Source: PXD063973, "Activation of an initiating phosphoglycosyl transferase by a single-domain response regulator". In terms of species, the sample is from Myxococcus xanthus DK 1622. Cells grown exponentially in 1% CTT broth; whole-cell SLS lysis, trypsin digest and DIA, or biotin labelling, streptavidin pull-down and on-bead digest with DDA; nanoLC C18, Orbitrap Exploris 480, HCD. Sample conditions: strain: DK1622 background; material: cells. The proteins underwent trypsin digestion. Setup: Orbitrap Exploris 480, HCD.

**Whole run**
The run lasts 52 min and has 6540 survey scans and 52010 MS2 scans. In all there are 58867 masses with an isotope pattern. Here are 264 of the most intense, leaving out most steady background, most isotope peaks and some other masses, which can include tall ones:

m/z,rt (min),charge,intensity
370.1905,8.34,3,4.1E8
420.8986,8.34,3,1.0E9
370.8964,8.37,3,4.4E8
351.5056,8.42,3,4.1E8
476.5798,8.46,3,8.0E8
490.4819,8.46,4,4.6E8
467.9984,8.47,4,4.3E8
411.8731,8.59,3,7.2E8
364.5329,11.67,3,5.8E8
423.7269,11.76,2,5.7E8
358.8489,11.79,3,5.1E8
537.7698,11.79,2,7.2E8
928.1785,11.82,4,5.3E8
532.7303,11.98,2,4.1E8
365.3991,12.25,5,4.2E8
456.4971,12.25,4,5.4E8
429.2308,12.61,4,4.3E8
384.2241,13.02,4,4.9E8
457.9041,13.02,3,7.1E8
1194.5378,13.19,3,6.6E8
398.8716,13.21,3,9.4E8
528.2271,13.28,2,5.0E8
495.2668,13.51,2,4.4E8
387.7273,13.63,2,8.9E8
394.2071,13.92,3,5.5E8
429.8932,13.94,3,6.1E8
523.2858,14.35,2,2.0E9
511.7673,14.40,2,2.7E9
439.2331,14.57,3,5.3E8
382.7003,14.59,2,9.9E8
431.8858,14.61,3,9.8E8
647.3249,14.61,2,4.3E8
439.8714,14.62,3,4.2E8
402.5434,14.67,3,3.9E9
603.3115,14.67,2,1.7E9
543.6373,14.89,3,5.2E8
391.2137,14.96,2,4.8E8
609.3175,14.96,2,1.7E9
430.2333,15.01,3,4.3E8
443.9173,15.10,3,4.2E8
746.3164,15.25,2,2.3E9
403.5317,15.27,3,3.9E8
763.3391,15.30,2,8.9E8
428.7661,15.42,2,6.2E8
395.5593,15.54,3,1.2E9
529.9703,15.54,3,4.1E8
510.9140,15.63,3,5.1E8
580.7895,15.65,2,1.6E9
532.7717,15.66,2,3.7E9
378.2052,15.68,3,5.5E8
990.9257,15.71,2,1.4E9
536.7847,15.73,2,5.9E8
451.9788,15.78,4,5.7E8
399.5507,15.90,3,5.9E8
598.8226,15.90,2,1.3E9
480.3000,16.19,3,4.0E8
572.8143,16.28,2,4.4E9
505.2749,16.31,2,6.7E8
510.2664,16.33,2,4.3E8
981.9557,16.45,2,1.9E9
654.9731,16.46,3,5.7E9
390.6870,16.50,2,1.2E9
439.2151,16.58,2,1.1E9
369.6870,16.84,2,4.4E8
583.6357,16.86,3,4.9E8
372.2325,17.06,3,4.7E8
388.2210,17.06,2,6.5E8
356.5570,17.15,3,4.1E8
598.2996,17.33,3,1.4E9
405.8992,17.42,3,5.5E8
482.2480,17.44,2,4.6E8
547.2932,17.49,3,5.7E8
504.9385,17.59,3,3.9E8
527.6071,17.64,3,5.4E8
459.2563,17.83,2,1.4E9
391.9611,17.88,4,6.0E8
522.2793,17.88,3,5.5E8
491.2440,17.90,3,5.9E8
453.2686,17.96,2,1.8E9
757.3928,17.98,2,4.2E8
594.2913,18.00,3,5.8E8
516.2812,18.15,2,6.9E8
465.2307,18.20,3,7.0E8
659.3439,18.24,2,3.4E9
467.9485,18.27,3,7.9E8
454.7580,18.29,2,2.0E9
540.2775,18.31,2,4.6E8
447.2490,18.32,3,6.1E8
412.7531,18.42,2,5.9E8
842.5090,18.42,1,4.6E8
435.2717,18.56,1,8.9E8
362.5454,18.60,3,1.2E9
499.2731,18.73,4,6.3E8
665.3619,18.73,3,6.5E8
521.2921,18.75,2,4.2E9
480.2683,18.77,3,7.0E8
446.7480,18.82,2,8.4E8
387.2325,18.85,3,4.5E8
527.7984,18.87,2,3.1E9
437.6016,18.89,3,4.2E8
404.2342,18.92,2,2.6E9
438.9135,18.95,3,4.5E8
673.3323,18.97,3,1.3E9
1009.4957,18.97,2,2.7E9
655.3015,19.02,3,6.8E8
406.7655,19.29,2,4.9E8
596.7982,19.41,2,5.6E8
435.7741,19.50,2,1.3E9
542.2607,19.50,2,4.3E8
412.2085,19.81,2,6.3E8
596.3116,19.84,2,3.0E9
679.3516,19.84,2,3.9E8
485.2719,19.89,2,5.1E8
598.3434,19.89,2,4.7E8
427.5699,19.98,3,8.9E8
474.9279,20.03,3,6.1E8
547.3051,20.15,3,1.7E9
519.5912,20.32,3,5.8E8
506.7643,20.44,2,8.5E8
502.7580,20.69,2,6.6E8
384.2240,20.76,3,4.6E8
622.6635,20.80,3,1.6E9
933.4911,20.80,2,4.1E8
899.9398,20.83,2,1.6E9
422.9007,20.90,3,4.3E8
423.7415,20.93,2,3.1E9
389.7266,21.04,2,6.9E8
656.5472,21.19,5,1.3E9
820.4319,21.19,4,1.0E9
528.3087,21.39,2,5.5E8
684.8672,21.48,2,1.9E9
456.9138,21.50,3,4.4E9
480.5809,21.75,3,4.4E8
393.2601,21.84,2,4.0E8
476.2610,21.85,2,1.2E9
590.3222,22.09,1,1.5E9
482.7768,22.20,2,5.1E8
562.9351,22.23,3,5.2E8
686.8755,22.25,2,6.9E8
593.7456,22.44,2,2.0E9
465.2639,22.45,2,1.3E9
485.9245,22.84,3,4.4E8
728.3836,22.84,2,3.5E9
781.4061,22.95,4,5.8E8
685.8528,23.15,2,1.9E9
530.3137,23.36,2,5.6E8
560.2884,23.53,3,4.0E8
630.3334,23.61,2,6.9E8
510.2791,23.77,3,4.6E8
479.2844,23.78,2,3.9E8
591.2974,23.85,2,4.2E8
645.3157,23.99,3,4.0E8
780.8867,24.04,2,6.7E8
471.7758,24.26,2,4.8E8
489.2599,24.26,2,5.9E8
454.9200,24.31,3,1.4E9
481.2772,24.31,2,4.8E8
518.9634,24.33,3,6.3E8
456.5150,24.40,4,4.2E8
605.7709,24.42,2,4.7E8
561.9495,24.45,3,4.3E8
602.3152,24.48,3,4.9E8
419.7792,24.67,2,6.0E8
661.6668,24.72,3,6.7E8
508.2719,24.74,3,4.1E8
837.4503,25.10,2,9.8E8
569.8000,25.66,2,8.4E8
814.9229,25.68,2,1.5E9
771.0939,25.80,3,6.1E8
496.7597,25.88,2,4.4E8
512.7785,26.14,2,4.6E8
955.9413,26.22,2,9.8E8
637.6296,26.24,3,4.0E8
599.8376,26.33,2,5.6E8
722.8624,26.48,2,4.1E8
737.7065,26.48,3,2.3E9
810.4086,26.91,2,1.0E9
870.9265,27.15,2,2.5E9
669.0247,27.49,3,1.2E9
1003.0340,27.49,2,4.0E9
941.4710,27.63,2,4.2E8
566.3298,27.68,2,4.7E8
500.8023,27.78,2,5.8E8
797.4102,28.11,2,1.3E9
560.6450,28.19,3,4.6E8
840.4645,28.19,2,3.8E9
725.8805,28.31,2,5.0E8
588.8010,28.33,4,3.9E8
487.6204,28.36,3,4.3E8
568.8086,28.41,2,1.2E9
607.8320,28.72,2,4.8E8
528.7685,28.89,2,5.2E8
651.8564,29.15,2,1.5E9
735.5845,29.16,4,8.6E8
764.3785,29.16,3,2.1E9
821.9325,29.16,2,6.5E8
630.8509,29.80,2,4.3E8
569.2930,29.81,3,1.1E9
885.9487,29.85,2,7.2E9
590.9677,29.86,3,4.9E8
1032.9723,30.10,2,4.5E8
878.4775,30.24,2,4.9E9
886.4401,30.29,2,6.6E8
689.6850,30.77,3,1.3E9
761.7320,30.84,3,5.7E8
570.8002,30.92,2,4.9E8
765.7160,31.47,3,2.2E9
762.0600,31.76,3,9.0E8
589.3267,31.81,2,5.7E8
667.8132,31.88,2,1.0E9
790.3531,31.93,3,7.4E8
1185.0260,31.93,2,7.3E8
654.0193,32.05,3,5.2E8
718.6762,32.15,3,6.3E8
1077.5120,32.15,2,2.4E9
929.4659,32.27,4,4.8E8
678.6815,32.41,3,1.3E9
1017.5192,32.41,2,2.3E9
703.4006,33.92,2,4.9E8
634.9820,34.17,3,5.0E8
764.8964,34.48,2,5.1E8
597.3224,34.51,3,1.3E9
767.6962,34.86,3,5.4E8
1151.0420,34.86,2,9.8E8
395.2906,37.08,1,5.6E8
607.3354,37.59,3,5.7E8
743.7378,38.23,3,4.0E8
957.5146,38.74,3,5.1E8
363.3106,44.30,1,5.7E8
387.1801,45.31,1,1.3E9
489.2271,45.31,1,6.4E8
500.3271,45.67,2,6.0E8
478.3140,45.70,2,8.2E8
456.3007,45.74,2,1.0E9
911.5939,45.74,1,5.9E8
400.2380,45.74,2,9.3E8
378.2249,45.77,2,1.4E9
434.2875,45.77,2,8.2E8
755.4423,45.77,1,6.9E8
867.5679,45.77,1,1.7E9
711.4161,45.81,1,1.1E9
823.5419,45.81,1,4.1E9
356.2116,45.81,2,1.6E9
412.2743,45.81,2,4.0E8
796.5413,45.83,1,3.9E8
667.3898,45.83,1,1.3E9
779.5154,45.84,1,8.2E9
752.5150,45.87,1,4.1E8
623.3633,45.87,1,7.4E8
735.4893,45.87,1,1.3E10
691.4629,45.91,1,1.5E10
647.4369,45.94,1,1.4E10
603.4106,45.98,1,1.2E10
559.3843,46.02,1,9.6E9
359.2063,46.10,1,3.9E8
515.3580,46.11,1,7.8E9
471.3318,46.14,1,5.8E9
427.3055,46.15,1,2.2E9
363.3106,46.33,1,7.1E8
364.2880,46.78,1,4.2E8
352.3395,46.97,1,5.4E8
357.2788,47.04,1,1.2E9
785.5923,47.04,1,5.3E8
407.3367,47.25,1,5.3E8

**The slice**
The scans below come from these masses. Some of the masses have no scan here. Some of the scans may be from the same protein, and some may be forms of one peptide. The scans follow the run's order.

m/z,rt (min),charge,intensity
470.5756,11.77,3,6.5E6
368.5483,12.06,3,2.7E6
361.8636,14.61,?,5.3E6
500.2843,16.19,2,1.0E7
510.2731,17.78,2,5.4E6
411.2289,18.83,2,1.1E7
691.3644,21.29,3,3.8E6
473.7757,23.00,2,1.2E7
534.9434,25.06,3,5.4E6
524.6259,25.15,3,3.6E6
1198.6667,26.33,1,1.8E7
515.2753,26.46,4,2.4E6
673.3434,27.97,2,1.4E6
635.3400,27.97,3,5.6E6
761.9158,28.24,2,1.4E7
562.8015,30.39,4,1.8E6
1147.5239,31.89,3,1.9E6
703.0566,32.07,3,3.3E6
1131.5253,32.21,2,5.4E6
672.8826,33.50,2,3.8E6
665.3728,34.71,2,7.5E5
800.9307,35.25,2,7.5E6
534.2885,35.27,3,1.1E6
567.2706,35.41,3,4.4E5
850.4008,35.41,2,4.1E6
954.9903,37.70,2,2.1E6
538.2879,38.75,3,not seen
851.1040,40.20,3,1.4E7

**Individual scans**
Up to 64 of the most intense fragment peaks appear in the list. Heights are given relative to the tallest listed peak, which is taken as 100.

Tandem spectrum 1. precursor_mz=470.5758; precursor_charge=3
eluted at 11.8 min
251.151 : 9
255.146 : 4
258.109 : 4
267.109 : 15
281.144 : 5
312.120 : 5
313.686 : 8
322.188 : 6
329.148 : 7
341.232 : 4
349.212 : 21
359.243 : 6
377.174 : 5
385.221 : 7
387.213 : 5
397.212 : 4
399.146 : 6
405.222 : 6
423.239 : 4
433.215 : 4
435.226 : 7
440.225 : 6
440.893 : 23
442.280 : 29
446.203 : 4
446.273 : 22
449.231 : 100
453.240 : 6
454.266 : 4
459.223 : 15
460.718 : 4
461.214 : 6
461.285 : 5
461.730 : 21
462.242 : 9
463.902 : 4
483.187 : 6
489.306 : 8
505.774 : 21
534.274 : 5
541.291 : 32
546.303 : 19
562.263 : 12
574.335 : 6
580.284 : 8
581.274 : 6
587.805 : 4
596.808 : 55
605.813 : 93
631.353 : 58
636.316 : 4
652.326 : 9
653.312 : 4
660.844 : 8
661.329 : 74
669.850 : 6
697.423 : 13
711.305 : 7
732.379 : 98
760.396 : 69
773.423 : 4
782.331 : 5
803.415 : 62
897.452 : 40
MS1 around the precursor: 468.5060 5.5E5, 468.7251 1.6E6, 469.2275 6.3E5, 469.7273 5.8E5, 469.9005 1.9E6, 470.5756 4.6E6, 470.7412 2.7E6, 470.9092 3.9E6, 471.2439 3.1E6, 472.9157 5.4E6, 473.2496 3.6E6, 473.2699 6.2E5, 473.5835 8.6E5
Putative IDs:
#1 AQEAIHEGQSLAR: almost certain, 99%
From: Chaperone protein ClpB (clpB, Q1D277)
What each peak is:
* 251.15 = int(IH)
* 258.11 = int(QE)
* 267.11 = int(HE)
* 312.12 = b3-NH3
* 322.19 = int(AIH)
* 329.15 = b3
* 341.23 = y3-H2O
* 359.24 = y3
* 440.23 = y8-H2O^2
* 446.27 = y4
* 449.23 = y8^2
* 505.77 = y9^2
* 541.29 = y10^2
* 574.34 = y5
* 596.81 = y11-H2O^2
* 605.81 = y11^2
* 631.35 = y6
* 660.84 = y12-H2O^2
* 661.33 = y12-NH3^2
* 760.40 = y7
* 897.45 = y8

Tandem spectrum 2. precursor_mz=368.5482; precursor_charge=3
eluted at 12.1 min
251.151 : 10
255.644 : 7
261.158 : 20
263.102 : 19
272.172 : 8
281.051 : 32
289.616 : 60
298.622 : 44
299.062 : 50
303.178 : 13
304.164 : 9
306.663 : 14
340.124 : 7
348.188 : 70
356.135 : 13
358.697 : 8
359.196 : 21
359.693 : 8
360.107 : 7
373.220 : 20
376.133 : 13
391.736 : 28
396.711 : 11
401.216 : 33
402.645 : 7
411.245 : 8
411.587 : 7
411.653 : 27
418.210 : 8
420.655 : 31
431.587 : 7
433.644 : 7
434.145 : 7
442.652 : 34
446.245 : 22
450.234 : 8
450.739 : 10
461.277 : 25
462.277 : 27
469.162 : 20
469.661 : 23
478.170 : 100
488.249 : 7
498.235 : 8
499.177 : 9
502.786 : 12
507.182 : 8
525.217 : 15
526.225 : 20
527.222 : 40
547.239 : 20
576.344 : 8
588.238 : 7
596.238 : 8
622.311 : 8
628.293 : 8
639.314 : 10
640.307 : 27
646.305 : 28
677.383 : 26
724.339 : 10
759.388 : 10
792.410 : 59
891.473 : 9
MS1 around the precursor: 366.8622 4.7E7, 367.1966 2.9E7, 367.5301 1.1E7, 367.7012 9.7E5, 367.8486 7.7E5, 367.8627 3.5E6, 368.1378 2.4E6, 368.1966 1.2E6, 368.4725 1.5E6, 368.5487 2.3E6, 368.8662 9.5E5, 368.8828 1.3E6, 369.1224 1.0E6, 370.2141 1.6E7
Putative IDs:
#1 VLVDTSKDVK: more likely than not, 75%
From: Chaperone protein ClpB (clpB, Q1D277), if the peptide is right
What each peak is:
* 396.71 = y7^2
* 446.25 = y8^2
* 502.79 = y9^2
* 576.34 = y5
* 677.38 = y6
* 792.41 = y7
* 891.47 = y8

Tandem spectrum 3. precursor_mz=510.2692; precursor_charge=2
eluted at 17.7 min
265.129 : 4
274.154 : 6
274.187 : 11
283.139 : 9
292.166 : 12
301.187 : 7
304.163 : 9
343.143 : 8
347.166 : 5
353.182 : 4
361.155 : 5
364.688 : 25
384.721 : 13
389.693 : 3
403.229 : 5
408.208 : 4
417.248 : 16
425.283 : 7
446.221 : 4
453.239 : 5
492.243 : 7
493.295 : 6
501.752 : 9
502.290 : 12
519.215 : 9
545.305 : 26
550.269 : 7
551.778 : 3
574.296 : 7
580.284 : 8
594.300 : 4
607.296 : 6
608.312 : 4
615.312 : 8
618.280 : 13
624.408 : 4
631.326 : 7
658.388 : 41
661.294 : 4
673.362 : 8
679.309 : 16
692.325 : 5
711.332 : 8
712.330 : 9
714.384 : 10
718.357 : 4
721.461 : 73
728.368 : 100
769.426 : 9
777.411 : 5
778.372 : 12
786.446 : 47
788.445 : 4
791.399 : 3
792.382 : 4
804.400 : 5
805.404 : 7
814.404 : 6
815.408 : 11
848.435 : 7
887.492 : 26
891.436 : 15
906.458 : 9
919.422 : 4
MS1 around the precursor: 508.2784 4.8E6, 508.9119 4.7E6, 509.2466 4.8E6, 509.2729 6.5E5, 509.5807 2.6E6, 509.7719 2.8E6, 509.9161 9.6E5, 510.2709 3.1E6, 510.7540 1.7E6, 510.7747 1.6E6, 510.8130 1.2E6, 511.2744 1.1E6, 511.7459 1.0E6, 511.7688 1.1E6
Putative IDs:
#1 MTQLQIER selected as M+1: highly likely, 90%
From: Chaperone protein ClpB (clpB, Q1D277)
What each peak is:
* 304.16 = y2
* 343.14 = b3-H2O
* 361.16 = b3
* 384.72 = y6-H2O^2
* 417.25 = y3
* 545.31 = y4
* 658.39 = y5
* 769.43 = y6-NH3
* 786.45 = y6
* 887.49 = y7

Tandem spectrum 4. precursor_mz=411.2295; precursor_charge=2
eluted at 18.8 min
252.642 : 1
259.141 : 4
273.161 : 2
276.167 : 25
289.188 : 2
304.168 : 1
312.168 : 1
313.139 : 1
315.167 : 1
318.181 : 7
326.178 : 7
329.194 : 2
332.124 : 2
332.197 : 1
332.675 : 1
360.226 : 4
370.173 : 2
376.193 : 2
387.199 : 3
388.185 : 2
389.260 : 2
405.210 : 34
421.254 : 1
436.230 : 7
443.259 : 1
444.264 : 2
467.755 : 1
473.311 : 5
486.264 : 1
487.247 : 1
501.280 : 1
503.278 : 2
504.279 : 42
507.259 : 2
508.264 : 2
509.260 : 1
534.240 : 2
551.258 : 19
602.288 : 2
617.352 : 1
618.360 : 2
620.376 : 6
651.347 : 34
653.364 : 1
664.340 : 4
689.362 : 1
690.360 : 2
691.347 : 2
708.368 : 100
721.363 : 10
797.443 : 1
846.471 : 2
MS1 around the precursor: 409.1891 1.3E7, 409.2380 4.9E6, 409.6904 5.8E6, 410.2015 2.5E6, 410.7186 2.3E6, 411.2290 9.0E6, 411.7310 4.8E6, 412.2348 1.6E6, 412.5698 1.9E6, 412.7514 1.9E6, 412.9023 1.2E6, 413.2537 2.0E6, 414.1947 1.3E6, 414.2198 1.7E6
Putative IDs:
#1 LGFVETR: almost certain, 99%
From: Glutamine-dependent NAD(+) synthetase (nadE, Q1CXA5)
What each peak is:
* 252.64 = y4^2
* 259.14 = y2-NH3
* 276.17 = y2
* 304.17 = int(GFV)
* 318.18 = b3
* 326.18 = y5^2
* 387.20 = y3-H2O
* 388.19 = y3-NH3
* 405.21 = y3
* 486.26 = y4-H2O
* 487.25 = y4-NH3
* 504.28 = y4
* 651.35 = y5
* 690.36 = y6-H2O
* 691.35 = y6-NH3
* 708.37 = y6
Likely co-fragmented peptide: DSFLAAAK [z=2] - y3 289.19, y4 360.23, y5 473.31, y6 620.38

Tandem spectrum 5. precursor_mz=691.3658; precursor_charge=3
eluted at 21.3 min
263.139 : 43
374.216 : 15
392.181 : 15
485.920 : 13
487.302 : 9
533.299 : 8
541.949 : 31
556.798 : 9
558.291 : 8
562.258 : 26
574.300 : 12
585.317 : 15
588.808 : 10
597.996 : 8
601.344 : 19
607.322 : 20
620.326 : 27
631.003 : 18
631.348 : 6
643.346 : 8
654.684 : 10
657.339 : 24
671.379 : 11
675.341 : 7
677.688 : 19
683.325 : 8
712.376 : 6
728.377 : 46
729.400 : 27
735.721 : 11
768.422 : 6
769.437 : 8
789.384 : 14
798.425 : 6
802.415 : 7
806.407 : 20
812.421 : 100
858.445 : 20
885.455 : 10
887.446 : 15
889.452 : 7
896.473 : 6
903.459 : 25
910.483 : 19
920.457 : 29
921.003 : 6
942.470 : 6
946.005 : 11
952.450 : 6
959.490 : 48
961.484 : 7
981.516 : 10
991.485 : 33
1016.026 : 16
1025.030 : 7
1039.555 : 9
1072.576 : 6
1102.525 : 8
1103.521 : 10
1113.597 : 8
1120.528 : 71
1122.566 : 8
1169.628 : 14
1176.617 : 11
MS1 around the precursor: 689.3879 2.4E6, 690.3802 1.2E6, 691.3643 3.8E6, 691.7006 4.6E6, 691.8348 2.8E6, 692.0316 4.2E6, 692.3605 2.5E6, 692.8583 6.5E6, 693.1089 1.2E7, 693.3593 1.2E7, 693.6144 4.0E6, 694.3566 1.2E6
Putative IDs:
#1 TMLGGKDVTPITEQNIQAR: almost certain, 99%
From: Glutamine-dependent NAD(+) synthetase (nadE, Q1CXA5)
What each peak is:
* 374.22 = y3
* 487.30 = y4
* 585.32 = y10^2
* 601.34 = y5
* 712.38 = y6-NH3
* 729.40 = y6
* 798.43 = y14-NH3^2
* 802.42 = b8
* 858.45 = y7
* 885.46 = b9-H2O
* 903.46 = b9
* 942.47 = y8-NH3
* 959.49 = y8
* 1072.58 = y9
* 1113.60 = b11
* 1169.63 = y10
Likely co-fragmented peptide: YVEANWSSDAIK [z=2] - b2 263.14, b3 392.18, y6 620.33, y7 806.41, y9 991.49, y10 1120.53

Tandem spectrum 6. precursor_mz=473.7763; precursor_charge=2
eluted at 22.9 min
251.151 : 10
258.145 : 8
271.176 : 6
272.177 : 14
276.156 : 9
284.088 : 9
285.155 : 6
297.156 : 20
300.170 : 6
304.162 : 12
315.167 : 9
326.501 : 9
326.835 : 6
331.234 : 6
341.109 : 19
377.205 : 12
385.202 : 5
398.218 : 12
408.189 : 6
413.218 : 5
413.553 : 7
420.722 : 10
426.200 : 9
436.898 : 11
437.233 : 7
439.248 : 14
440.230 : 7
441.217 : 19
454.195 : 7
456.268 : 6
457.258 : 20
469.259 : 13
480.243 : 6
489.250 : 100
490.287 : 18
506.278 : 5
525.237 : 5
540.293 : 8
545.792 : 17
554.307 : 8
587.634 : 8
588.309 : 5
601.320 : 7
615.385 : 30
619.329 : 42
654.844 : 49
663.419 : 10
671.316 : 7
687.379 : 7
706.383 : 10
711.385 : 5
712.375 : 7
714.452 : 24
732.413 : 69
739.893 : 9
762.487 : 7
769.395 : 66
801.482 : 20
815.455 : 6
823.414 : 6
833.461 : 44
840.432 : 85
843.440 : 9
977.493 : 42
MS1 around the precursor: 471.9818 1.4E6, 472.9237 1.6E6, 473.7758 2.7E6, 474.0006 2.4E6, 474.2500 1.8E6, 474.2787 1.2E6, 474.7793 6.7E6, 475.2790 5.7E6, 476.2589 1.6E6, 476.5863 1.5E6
Putative IDs:
#1 LTLELTEK: almost certain, 99%
From: Chaperone protein ClpB (clpB, Q1D277)
What each peak is:
* 258.15 = y2-H2O
* 276.16 = y2
* 377.21 = y3
* 490.29 = y4
* 601.32 = y5-H2O
* 619.33 = y5
* 732.41 = y6
* 815.46 = y7-H2O
* 833.46 = y7
Likely co-fragmented peptide: LQGDGLAFIHAGGTLHER [z=4] - y2 304.16, y3 441.22, y4 554.31, y6 712.38, y7 769.40, y8 840.43, y9 977.49

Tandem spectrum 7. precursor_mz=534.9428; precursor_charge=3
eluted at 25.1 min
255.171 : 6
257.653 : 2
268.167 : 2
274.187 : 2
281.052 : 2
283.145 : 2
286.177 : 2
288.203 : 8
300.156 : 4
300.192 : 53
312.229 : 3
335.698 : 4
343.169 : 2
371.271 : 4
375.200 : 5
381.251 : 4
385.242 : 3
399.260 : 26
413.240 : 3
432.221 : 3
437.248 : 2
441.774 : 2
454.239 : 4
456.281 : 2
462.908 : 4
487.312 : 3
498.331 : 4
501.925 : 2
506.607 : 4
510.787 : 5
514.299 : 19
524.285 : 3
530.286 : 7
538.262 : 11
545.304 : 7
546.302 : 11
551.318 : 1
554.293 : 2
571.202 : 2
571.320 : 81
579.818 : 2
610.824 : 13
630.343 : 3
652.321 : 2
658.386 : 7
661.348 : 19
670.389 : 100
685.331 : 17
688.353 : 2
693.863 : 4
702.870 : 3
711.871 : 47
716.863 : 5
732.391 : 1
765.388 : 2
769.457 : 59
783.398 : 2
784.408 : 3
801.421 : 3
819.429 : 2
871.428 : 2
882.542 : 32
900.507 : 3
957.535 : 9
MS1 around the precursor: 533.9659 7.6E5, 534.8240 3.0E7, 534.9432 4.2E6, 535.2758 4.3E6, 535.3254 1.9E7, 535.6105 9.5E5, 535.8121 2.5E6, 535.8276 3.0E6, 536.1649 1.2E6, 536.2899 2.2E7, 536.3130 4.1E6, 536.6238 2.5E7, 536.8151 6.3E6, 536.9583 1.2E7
Putative IDs:
#1 EKLPTYSVFYEAR: highly likely, 90%
From: Glutamine-dependent NAD(+) synthetase (nadE, Q1CXA5)
What each peak is:
* 343.17 = y5^2
* 375.20 = y3
* 524.29 = b9-H2O^2
* 538.26 = y4
* 551.32 = b5-H2O
* 685.33 = y5
* 732.39 = b6
* 784.41 = y6
* 801.42 = b7-H2O
* 819.43 = b7
* 871.43 = y7
Likely co-fragmented peptide: SVIVVGPELR [z=2] - y2 288.20, b3 300.19, b4 399.26, b5 498.33, y4 514.30, y5 571.32, y6 670.39, y7 769.46, y8 882.54

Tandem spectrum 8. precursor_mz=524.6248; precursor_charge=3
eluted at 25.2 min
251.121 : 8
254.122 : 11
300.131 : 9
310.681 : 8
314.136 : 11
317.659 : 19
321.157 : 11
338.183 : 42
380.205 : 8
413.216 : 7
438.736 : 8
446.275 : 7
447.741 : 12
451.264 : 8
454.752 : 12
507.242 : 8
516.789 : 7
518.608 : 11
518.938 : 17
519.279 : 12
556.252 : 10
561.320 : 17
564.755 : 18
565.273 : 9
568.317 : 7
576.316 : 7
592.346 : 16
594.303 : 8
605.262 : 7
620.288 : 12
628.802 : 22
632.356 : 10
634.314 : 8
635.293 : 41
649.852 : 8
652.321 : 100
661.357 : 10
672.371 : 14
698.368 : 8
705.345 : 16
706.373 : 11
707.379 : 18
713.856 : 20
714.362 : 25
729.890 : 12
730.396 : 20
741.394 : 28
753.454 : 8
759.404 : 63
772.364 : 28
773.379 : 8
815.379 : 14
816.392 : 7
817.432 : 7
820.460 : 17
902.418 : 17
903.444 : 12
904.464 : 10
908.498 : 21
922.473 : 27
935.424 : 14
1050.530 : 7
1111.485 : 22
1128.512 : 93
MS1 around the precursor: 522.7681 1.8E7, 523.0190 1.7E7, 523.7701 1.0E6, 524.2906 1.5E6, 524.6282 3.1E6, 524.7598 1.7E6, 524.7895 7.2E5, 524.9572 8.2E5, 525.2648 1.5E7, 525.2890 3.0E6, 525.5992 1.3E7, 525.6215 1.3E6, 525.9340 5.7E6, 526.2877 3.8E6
Putative IDs:
#1 LGQIEKELANLSEK: about even, 45%
From: Chaperone protein ClpB (clpB, Q1D277), if the peptide is right
What each peak is:
* 447.74 = b8-NH3^2
* 661.36 = y6
* 729.89 = y13^2
* 730.40 = y13^2 M+1
Likely co-fragmented peptide: FGLKPESYQWYR [z=3] - y2 338.18, b4 446.28, y4 652.32, b6 672.37, b7 759.40, y5 815.38, y6 902.42, b8 922.47, b9 1050.53, y8 1128.51

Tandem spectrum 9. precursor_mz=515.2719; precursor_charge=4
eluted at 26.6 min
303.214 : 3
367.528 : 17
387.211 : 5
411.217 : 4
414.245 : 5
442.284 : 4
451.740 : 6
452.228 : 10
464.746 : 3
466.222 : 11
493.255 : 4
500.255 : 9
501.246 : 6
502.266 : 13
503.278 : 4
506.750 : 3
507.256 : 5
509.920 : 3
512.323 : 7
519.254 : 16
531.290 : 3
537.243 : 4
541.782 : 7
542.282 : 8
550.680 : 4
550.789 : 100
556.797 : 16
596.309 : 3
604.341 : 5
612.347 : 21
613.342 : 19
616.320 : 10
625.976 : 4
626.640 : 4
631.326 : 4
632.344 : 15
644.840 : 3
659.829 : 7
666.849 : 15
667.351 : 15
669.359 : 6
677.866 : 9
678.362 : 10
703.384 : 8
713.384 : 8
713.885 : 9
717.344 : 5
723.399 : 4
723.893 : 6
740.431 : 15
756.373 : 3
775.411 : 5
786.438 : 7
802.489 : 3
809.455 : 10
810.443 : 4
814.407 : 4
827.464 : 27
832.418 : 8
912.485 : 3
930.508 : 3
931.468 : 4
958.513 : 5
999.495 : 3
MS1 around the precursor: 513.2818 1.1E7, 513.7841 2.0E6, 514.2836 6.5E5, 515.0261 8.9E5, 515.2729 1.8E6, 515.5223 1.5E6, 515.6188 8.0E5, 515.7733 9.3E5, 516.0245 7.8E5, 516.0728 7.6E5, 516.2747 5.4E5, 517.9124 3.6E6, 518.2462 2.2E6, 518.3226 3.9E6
Putative IDs:
#1 LRIEIDSMPTELDDVRR: almost certain, 99%
From: Chaperone protein ClpB (clpB, Q1D277)
What each peak is:
* 367.53 = y9^3
* 387.21 = y6^2
* 411.22 = y10^3
* 451.74 = y7^2
* 493.26 = y8-H2O^2
* 502.27 = y8^2
* 512.32 = b4
* 541.78 = y9-H2O^2
* 542.28 = y9-NH3^2
* 550.79 = y9^2
* 616.32 = y10^2
* 659.83 = y11^2
* 717.34 = y12^2
* 723.40 = b6-NH3
* 740.43 = b6
* 809.46 = b7-H2O
* 810.44 = b7-NH3
* 827.46 = b7
* 930.51 = a8
* 958.51 = b8
Likely co-fragmented peptide: KFDAGIAEIISHYPPDRK [z=4] - y2 303.21, y5 612.35, b6 632.34, b7 703.38, y6 775.41

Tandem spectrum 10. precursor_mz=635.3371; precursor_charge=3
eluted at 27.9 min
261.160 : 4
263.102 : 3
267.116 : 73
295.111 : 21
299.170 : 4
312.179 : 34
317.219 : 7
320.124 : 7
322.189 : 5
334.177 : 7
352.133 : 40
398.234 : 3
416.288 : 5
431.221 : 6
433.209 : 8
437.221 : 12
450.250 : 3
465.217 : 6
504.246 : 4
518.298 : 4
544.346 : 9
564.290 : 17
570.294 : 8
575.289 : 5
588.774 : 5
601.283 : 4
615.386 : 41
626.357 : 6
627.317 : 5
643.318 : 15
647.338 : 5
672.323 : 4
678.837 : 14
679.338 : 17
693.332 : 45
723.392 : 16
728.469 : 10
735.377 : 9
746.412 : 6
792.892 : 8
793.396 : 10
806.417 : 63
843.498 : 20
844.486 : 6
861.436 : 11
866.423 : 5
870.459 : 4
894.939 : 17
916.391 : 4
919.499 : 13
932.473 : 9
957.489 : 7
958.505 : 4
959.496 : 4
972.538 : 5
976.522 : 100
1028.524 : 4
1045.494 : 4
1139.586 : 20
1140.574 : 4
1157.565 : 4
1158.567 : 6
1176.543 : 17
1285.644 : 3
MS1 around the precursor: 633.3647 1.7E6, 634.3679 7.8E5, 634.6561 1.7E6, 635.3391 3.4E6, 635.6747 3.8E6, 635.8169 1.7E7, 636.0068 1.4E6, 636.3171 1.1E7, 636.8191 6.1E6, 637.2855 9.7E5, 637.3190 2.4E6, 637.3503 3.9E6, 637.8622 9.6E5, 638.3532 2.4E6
Putative IDs:
#1 FLKEEVDAEDIAQVVAK: almost certain, 99%
From: Chaperone protein ClpB (clpB, Q1D277)
What each peak is:
* 261.16 = b2
* 299.17 = int(AQV)
* 317.22 = y3
* 416.29 = y4
* 431.22 = b7^2
* 518.30 = b4
* 544.35 = y5
* 588.77 = b10^2
* 615.39 = y6
* 647.34 = b5
* 672.32 = b12-NH3^2
* 728.47 = y7
* 746.41 = b6
* 843.50 = y8
* 861.44 = b7
* 932.47 = b8
* 972.54 = y9
* 1176.54 = b10
Likely co-fragmented peptide: MYGLLENQFR [z=2] - b2 295.11, y2 322.19, b3 352.13, y3 450.25, b4 465.22, y4 564.29, y5 693.33, y6 806.42, y7 919.50, y8 976.52, y9 1139.59

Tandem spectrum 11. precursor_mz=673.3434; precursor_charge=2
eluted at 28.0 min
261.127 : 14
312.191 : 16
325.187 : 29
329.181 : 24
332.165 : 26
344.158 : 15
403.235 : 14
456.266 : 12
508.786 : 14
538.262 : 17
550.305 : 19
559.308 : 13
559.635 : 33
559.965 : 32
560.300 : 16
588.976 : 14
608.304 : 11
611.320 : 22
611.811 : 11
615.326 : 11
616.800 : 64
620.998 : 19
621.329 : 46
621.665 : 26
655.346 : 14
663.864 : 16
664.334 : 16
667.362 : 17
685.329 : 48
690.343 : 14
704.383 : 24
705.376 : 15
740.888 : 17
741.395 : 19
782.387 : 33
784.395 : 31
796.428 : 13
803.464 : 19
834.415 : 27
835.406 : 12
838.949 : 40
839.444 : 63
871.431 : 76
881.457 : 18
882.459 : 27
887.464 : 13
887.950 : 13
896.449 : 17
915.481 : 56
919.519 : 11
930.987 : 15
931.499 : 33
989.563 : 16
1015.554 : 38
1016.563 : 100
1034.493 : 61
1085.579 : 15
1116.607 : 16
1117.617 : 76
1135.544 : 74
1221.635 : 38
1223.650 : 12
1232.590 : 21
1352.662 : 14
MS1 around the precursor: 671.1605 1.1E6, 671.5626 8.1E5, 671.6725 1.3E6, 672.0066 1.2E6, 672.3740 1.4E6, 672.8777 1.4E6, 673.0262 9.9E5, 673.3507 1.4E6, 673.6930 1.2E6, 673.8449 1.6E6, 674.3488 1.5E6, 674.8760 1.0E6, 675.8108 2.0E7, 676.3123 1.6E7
Compared with scan 7, the neutral mass is about 257.13 Da lighter. The peaks in common include that scan's y4, y5, y6 and y7.
Putative IDs:
#1 LPTYSVFYEAR: almost certain, 99%
From: Glutamine-dependent NAD(+) synthetase (nadE, Q1CXA5)
What each peak is:
* 312.19 = b3
* 538.26 = y4
* 616.80 = y10^2
* 664.33 = p-H2O^2
* 685.33 = y5
* 784.40 = y6
* 871.43 = y7
* 1034.49 = y8
* 1135.54 = y9
* 1232.59 = y10

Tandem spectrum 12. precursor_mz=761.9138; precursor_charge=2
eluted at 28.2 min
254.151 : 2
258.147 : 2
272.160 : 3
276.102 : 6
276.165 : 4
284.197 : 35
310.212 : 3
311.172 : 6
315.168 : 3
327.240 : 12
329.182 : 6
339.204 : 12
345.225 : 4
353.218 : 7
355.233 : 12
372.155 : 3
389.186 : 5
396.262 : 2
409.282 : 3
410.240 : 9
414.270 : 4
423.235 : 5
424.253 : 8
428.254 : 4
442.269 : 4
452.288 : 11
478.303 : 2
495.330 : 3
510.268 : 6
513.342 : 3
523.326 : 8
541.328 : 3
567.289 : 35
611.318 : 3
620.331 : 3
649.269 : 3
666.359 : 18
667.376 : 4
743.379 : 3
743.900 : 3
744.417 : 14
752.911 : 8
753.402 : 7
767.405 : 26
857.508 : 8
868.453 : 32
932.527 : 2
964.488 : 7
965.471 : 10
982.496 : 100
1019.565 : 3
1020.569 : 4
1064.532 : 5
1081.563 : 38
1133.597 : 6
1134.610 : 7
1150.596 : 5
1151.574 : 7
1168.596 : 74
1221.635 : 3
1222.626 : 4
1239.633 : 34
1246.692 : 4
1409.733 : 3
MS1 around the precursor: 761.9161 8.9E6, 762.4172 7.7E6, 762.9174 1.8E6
Putative IDs:
#1 LGLASVNTTVGSFTR: almost certain, 99%
From: Glutamine-dependent NAD(+) synthetase (nadE, Q1CXA5)
What each peak is:
* 254.15 = int(LAS-H2O)
* 258.15 = int(ASV)
* 272.16 = int(LAS)
* 276.17 = y2
* 284.20 = b3
* 315.17 = int(VNT)
* 327.24 = a4
* 329.18 = int(GLAS)
* 355.23 = b4
* 414.27 = a5
* 423.24 = y3
* 424.25 = b5-H2O
* 442.27 = b5
* 510.27 = y4
* 523.33 = b6-H2O
* 567.29 = y5
* 611.32 = y12-H2O^2
* 666.36 = y6
* 752.91 = p-H2O^2
* 753.40 = p-NH3^2
* 767.41 = y7
* 868.45 = y8
* 964.49 = y9-H2O
* 965.47 = y9-NH3
* 982.50 = y9
* 1064.53 = y10-NH3
* 1081.56 = y10
* 1150.60 = y11-H2O
* 1151.57 = y11-NH3
* 1168.60 = y11
* 1239.63 = y12
* 1409.73 = y14

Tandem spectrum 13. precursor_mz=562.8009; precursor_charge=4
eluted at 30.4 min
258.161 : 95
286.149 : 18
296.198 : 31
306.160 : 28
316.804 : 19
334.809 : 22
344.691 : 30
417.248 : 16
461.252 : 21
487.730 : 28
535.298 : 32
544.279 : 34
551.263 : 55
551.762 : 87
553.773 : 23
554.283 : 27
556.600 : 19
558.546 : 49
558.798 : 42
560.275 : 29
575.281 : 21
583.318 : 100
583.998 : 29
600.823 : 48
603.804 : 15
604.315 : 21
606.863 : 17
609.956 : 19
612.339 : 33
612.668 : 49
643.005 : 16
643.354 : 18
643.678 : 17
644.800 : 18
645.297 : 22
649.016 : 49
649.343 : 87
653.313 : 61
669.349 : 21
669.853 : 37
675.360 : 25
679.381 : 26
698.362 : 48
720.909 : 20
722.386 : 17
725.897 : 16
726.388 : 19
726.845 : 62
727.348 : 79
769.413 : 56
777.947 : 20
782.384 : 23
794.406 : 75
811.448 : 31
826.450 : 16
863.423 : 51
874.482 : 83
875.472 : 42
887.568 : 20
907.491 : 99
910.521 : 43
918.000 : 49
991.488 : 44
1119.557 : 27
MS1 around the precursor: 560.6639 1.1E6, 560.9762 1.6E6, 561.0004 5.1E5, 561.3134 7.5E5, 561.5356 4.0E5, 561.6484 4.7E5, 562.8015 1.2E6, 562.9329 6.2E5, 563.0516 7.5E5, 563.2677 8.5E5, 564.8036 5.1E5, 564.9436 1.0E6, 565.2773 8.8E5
Putative IDs:
#1 WVQSPLSLHIGNLDLDRER: almost certain, 99%
From: Glutamine-dependent NAD(+) synthetase (nadE, Q1CXA5)
What each peak is:
* 258.16 = a2
* 286.15 = y2-H2O
* 344.69 = y5^2
* 544.28 = y9^2
* 558.55 = p-NH3^4
* 558.80 = p-NH3^4 M+1
* 575.28 = y4
* 583.32 = y15^3
* 600.82 = y10^2
* 612.34 = y16^3
* 612.67 = y16^3 M+1
* 649.02 = b17^3
* 669.35 = y11^2
* 725.90 = y12^2
* 769.41 = y13^2
* 874.48 = y15^2
* 918.00 = y16^2
Likely co-fragmented peptide: SMLDYVLER [z=2] - y3 417.25, y5 679.38, y6 794.41, y7 907.49

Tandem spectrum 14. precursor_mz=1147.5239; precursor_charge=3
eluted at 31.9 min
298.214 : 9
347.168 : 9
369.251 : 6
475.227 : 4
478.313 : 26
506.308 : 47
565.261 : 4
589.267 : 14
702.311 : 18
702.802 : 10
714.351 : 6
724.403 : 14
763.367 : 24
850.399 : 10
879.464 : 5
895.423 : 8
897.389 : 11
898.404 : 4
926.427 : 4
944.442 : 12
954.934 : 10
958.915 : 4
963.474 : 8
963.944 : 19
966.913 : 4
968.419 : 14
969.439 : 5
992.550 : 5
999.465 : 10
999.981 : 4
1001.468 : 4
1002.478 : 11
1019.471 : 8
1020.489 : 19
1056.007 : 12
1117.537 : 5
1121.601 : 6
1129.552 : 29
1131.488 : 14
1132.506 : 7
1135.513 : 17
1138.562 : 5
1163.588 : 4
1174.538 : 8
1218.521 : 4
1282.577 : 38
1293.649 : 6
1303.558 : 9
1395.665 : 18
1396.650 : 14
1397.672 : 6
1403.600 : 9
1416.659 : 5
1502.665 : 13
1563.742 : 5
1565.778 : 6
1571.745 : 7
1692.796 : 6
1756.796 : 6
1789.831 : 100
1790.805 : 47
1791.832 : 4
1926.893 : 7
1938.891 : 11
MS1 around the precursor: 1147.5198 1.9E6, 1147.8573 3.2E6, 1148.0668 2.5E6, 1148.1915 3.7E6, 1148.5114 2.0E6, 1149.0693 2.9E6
Putative IDs:
#1 AADHQC[Carbamidomethyl]TIAYSNAVGSNDGLIFDGGGFLNQN[Deamidated]GR: highly likely, 90%
From: Glutamine-dependent NAD(+) synthetase (nadE, Q1CXA5)
What each peak is:
* 347.17 = y3
* 475.23 = y4
* 589.27 = y5
* 702.31 = b13^2
* 897.39 = b8
* 963.47 = y9
* 966.91 = b19^2
* 968.42 = b9
* 1019.47 = y20^2
* 1020.49 = y10
* 1131.49 = b10
* 1135.51 = y11
* 1218.52 = b11
* 1282.58 = y12
* 1395.67 = y13
* 1403.60 = b13
* 1502.67 = b14
* 1565.78 = y15
* 1938.89 = y19

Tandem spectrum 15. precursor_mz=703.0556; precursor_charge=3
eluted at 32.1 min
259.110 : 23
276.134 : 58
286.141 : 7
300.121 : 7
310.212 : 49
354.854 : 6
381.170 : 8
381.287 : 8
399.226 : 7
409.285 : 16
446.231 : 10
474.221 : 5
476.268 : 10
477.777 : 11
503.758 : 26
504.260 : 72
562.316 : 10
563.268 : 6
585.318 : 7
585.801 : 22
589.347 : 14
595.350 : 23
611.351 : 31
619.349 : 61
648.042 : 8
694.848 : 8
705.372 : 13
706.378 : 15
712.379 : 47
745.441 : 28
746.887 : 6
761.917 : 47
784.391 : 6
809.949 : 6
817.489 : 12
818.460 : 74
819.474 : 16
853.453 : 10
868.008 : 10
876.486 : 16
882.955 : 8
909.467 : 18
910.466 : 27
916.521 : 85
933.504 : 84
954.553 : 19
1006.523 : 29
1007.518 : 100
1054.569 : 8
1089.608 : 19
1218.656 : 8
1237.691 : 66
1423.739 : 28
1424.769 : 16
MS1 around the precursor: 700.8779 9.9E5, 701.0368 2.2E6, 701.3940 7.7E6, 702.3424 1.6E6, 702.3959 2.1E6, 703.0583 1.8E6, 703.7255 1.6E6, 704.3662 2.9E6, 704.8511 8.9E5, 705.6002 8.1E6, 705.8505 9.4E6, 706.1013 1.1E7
Putative IDs:
#1 FQPVLVGEPSVHDTISILR: almost certain, 99%
From: Chaperone protein ClpB (clpB, Q1D277)
What each peak is:
* 259.11 = b2-NH3
* 276.13 = b2
* 286.14 = int(VGE)
* 310.21 = int(PVL)
* 399.23 = int(LVGE)
* 409.29 = int(PVLV)
* 477.78 = y8^2
* 562.32 = y10-NH3^2
* 595.35 = int(PVLVGE)
* 611.35 = y17^3
* 619.35 = y11^2
* 694.85 = b13-NH3^2
* 712.38 = y13^2
* 761.92 = y14^2
* 809.95 = y15-NH3^2
* 817.49 = y7
* 818.46 = y15^2
* 853.45 = b8-NH3
* 868.01 = y16^2
* 910.47 = b17^2
* 916.52 = y17^2
* 954.55 = y8
* 1054.57 = b10
* 1237.69 = y11
* 1423.74 = y13

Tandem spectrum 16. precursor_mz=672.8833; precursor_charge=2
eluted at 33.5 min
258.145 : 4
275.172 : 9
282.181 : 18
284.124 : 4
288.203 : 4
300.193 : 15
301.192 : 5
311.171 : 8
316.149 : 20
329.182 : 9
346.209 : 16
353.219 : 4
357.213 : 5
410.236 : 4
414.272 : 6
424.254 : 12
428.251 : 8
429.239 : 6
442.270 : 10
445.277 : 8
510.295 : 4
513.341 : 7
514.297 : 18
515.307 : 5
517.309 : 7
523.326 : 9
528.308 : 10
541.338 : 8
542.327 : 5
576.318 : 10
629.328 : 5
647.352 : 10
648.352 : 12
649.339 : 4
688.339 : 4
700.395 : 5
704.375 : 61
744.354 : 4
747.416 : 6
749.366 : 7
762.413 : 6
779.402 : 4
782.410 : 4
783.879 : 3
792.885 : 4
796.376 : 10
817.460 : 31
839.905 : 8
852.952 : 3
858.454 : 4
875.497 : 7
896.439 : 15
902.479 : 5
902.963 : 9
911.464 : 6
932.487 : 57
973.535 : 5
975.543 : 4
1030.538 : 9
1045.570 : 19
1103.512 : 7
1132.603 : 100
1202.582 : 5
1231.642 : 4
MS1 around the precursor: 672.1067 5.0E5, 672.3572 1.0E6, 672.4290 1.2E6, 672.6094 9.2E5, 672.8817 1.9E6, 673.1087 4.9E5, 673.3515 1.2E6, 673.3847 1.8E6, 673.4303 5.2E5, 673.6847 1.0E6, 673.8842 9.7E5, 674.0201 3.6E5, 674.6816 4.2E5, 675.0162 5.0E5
Putative IDs:
#1 LVSLDLGAMVAGAK: almost certain, 99%
From: Chaperone protein ClpB (clpB, Q1D277)
What each peak is:
* 258.15 = y3-NH3
* 275.17 = y3
* 282.18 = b3-H2O
* 300.19 = b3
* 316.15 = int(SLD)
* 329.18 = y4-NH3
* 346.21 = y4
* 428.25 = y5-NH3
* 445.28 = y5
* 510.30 = b5-H2O
* 528.31 = b5
* 576.32 = y6
* 647.35 = y7
* 704.38 = y8
* 817.46 = y9
* 932.49 = y10
* 1045.57 = y11
* 1132.60 = y12
Likely co-fragmented peptide: TGGRPELAEKEEAEISILQNYLPK [z=4] - y6 762.41, b8 782.41, y7 875.50, b9 911.46

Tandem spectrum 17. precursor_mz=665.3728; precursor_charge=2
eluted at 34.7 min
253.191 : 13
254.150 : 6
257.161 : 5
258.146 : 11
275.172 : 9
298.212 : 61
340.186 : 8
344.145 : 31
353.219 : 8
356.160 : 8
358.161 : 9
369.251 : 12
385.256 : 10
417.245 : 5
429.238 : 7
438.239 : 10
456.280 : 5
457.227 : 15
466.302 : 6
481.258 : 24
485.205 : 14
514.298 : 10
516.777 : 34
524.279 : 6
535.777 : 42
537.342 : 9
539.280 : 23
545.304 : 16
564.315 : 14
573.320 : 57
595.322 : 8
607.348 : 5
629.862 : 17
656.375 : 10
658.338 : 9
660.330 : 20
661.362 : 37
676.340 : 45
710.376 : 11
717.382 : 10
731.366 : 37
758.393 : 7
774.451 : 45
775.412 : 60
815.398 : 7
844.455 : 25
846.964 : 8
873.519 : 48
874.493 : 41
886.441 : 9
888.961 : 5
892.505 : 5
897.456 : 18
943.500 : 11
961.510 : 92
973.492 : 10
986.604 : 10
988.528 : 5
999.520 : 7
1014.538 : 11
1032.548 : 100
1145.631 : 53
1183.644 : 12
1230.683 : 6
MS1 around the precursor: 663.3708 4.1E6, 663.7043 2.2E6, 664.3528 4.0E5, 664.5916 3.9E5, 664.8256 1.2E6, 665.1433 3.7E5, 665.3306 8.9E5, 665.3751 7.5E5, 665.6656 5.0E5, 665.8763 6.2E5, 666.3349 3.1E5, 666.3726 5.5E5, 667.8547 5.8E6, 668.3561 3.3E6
Putative IDs:
#1 VDEIVIFEPLR: almost certain, 99%
From: Chaperone protein ClpB (clpB, Q1D277)
What each peak is:
* 344.15 = b3
* 385.26 = y3
* 457.23 = b4
* 514.30 = y4
* 656.38 = p-H2O^2
* 661.36 = y5
* 774.45 = y6
* 873.52 = y7
* 986.60 = y8
* 1230.68 = y10

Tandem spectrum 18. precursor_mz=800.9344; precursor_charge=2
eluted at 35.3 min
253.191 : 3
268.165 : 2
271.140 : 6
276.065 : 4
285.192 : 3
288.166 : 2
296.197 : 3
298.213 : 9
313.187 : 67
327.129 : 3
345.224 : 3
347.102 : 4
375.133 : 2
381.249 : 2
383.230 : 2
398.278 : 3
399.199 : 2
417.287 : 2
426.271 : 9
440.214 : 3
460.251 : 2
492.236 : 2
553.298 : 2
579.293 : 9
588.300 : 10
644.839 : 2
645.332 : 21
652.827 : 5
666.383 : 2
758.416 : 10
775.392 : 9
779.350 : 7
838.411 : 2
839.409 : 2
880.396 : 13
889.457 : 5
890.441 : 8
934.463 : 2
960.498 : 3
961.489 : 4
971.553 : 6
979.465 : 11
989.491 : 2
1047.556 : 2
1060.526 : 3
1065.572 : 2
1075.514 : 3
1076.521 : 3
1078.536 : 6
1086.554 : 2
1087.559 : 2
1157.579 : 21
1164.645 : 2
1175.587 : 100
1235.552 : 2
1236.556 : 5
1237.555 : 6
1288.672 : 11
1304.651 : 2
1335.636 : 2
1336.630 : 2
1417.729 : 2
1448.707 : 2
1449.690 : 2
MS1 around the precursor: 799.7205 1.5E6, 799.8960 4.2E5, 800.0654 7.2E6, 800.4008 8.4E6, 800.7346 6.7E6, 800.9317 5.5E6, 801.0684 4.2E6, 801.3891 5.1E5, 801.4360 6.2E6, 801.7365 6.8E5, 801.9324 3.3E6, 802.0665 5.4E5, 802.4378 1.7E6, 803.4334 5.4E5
Putative IDs:
#1 ALQLPVVTGTEWMR: highly likely, 90%
From: Glutamine-dependent NAD(+) synthetase (nadE, Q1CXA5)
What each peak is:
* 285.19 = a3
* 296.20 = int(PVV)
* 313.19 = b3
* 398.28 = a4
* 426.27 = b4
* 492.24 = y3
* 579.29 = y10-H2O^2
* 588.30 = y10^2
* 644.84 = y11^2
* 779.35 = y6
* 880.40 = y7
* 979.47 = y8
* 1060.53 = y9-H2O
* 1078.54 = y9
* 1157.58 = y10-H2O
* 1175.59 = y10
* 1288.67 = y11
Likely co-fragmented peptide: GNVQPDNILLVC[Carbamidomethyl]DAMIGQDAVR [z=3] - b3 271.14, y3 345.22, b4 399.20, y4 460.25, y6 645.33, y7 758.42, y8 889.46, y9 960.50, y10 1075.51, y11 1235.55

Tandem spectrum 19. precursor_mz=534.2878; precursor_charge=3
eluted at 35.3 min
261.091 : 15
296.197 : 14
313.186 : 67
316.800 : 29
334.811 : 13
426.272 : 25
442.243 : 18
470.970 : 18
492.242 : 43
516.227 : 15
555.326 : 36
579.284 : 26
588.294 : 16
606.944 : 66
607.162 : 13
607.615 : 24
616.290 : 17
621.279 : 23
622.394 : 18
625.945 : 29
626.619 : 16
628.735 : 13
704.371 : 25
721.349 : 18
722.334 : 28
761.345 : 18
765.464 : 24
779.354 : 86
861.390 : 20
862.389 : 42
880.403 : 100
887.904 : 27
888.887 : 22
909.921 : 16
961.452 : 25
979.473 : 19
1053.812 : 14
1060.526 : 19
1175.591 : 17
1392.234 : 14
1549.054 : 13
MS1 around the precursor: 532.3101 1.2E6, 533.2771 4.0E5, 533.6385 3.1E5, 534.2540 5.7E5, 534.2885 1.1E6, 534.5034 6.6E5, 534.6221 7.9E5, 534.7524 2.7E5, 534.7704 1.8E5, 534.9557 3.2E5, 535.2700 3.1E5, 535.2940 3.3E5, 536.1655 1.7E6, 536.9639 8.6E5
The same neutral mass as scan 18, in a different charge state and at about the same time. The peaks in common include scan 18's b3, b4, y3, y6, y7, y8, y10 and y10^2.
Putative IDs:
#1 ALQLPVVTGTEWMR: almost certain, 99%
From: Glutamine-dependent NAD(+) synthetase (nadE, Q1CXA5)
What each peak is:
* 296.20 = int(PVV)
* 313.19 = b3
* 426.27 = b4
* 492.24 = y3
* 579.28 = y10-H2O^2
* 588.29 = y10^2
* 621.28 = y4
* 622.39 = b6
* 722.33 = y5
* 761.35 = y6-H2O
* 779.35 = y6
* 862.39 = y7-H2O
* 880.40 = y7
* 961.45 = y8-H2O
* 979.47 = y8
* 1060.53 = y9-H2O
* 1175.59 = y10

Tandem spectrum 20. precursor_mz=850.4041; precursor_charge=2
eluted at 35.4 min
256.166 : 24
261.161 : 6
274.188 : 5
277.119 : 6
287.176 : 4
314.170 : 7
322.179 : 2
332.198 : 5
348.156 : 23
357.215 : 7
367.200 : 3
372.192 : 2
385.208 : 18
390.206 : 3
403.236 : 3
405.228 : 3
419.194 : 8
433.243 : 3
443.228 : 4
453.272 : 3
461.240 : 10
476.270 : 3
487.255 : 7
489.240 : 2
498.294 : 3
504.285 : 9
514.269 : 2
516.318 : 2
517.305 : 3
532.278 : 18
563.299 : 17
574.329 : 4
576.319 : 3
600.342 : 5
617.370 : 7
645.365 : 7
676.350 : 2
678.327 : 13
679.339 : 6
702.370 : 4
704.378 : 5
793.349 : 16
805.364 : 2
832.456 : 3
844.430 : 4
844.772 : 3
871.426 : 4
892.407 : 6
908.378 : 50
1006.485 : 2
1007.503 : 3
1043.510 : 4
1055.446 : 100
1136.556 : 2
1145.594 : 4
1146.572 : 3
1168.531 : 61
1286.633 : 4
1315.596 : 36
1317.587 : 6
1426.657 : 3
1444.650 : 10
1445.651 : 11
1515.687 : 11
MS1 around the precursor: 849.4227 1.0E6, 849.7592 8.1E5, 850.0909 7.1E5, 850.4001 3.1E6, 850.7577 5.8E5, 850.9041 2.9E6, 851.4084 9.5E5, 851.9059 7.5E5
Putative IDs:
#1 ALAEFLFDDDSAMVR: almost certain, 99%
From: Chaperone protein ClpB (clpB, Q1D277)
What each peak is:
* 256.17 = b3
* 261.16 = int(FL)
* 274.19 = y2
* 277.12 = int(EF)
* 314.17 = int(LAE)
* 348.16 = int(AEF)
* 357.22 = a4
* 367.20 = b4-H2O
* 372.19 = int(EFL-H2O)
* 385.21 = b4
* 390.21 = int(EFL)
* 405.23 = y3
* 461.24 = int(LAEF)
* 476.27 = y4
* 504.29 = a5
* 514.27 = b5-H2O
* 532.28 = b5
* 563.30 = y5
* 617.37 = a6
* 645.37 = b6
* 678.33 = y6
* 793.35 = y7
* 908.38 = y8
* 1055.45 = y9
* 1168.53 = y10
* 1315.60 = y11
* 1444.65 = y12
* 1445.65 = y12 M+1
* 1515.69 = y13

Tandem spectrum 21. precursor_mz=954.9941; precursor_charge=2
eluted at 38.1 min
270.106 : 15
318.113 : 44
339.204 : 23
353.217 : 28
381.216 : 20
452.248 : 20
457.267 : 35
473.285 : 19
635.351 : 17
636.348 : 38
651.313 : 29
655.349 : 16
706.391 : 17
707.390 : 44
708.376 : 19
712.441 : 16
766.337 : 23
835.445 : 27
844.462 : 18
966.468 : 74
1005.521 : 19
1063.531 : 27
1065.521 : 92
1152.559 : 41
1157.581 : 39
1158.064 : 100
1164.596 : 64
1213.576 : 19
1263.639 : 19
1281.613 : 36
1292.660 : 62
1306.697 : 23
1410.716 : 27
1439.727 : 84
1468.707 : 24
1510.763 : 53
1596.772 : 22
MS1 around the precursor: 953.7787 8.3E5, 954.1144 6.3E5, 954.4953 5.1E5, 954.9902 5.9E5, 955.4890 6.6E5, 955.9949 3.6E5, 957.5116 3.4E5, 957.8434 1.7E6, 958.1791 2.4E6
Putative IDs:
#1 ELGVAFQVVSIDEAFER: highly likely, 90%
From: Glutamine-dependent NAD(+) synthetase (nadE, Q1CXA5)
What each peak is:
* 381.22 = b4-H2O
* 651.31 = y5
* 766.34 = y6
* 844.46 = b8
* 1065.52 = y9
* 1164.60 = y10
* 1292.66 = y11
* 1439.73 = y12
* 1510.76 = y13

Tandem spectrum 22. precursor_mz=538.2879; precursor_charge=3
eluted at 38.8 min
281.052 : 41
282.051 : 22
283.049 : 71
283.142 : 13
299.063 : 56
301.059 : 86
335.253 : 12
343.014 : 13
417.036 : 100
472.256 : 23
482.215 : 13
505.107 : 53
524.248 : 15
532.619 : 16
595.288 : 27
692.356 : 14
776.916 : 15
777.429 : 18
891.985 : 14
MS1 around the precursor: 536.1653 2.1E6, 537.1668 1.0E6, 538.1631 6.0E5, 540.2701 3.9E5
Putative IDs: no reliable match

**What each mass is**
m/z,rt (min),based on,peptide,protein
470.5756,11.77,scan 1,AQEAIHEGQSLAR,clpB
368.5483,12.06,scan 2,VLVDTSKDVK (uncertain),"clpB, if the peptide is right"
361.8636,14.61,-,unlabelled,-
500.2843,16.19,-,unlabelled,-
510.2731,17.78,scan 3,MTQLQIER selected as M+1,clpB
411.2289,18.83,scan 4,LGFVETR,nadE
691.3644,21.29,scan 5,TMLGGKDVTPITEQNIQAR,nadE
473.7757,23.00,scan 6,LTLELTEK,clpB
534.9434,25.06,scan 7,EKLPTYSVFYEAR,nadE
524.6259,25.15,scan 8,LGQIEKELANLSEK (only a guess),"clpB, if the peptide is right"
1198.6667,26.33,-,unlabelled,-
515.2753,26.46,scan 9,LRIEIDSMPTELDDVRR,clpB
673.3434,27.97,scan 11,LPTYSVFYEAR,nadE
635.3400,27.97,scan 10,FLKEEVDAEDIAQVVAK,clpB
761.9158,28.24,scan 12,LGLASVNTTVGSFTR,nadE
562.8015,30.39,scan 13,WVQSPLSLHIGNLDLDRER,nadE
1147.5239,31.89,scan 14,AADHQC[Carbamidomethyl]TIAYSNAVGSNDGLIFDGGGFLNQN[Deamidated]GR,nadE
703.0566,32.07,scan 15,FQPVLVGEPSVHDTISILR,clpB
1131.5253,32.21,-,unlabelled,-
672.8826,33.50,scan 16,LVSLDLGAMVAGAK,clpB
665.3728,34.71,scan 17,VDEIVIFEPLR,clpB
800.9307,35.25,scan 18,ALQLPVVTGTEWMR,nadE
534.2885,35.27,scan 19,ALQLPVVTGTEWMR,nadE
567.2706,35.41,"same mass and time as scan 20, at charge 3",ALAEFLFDDDSAMVR,clpB
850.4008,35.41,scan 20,ALAEFLFDDDSAMVR,clpB
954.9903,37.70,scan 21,ELGVAFQVVSIDEAFER,nadE
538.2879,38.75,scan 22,unlabelled,-
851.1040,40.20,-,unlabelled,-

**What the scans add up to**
- Scans 1, 3, 6, 9, 10, 15, 16, 17 and 20: 9 peptides of Chaperone protein ClpB (clpB, Q1D277). These scans cover residues 10-22, 236-249, 332-350, 400-416, 418-425, 528-544, 619-633, 761-771 and 795-802 of its 874 residues. Scans 2 and 8 may belong here too.
- Scans 4, 5, 7, 11, 12, 13, 14, 18, 19 and 21: 9 peptides of Glutamine-dependent NAD(+) synthetase (nadE, Q1CXA5). These scans cover residues 6-20, 114-126, 192-198, 206-238, 408-424, 431-449 and 596-628 of its 630 residues.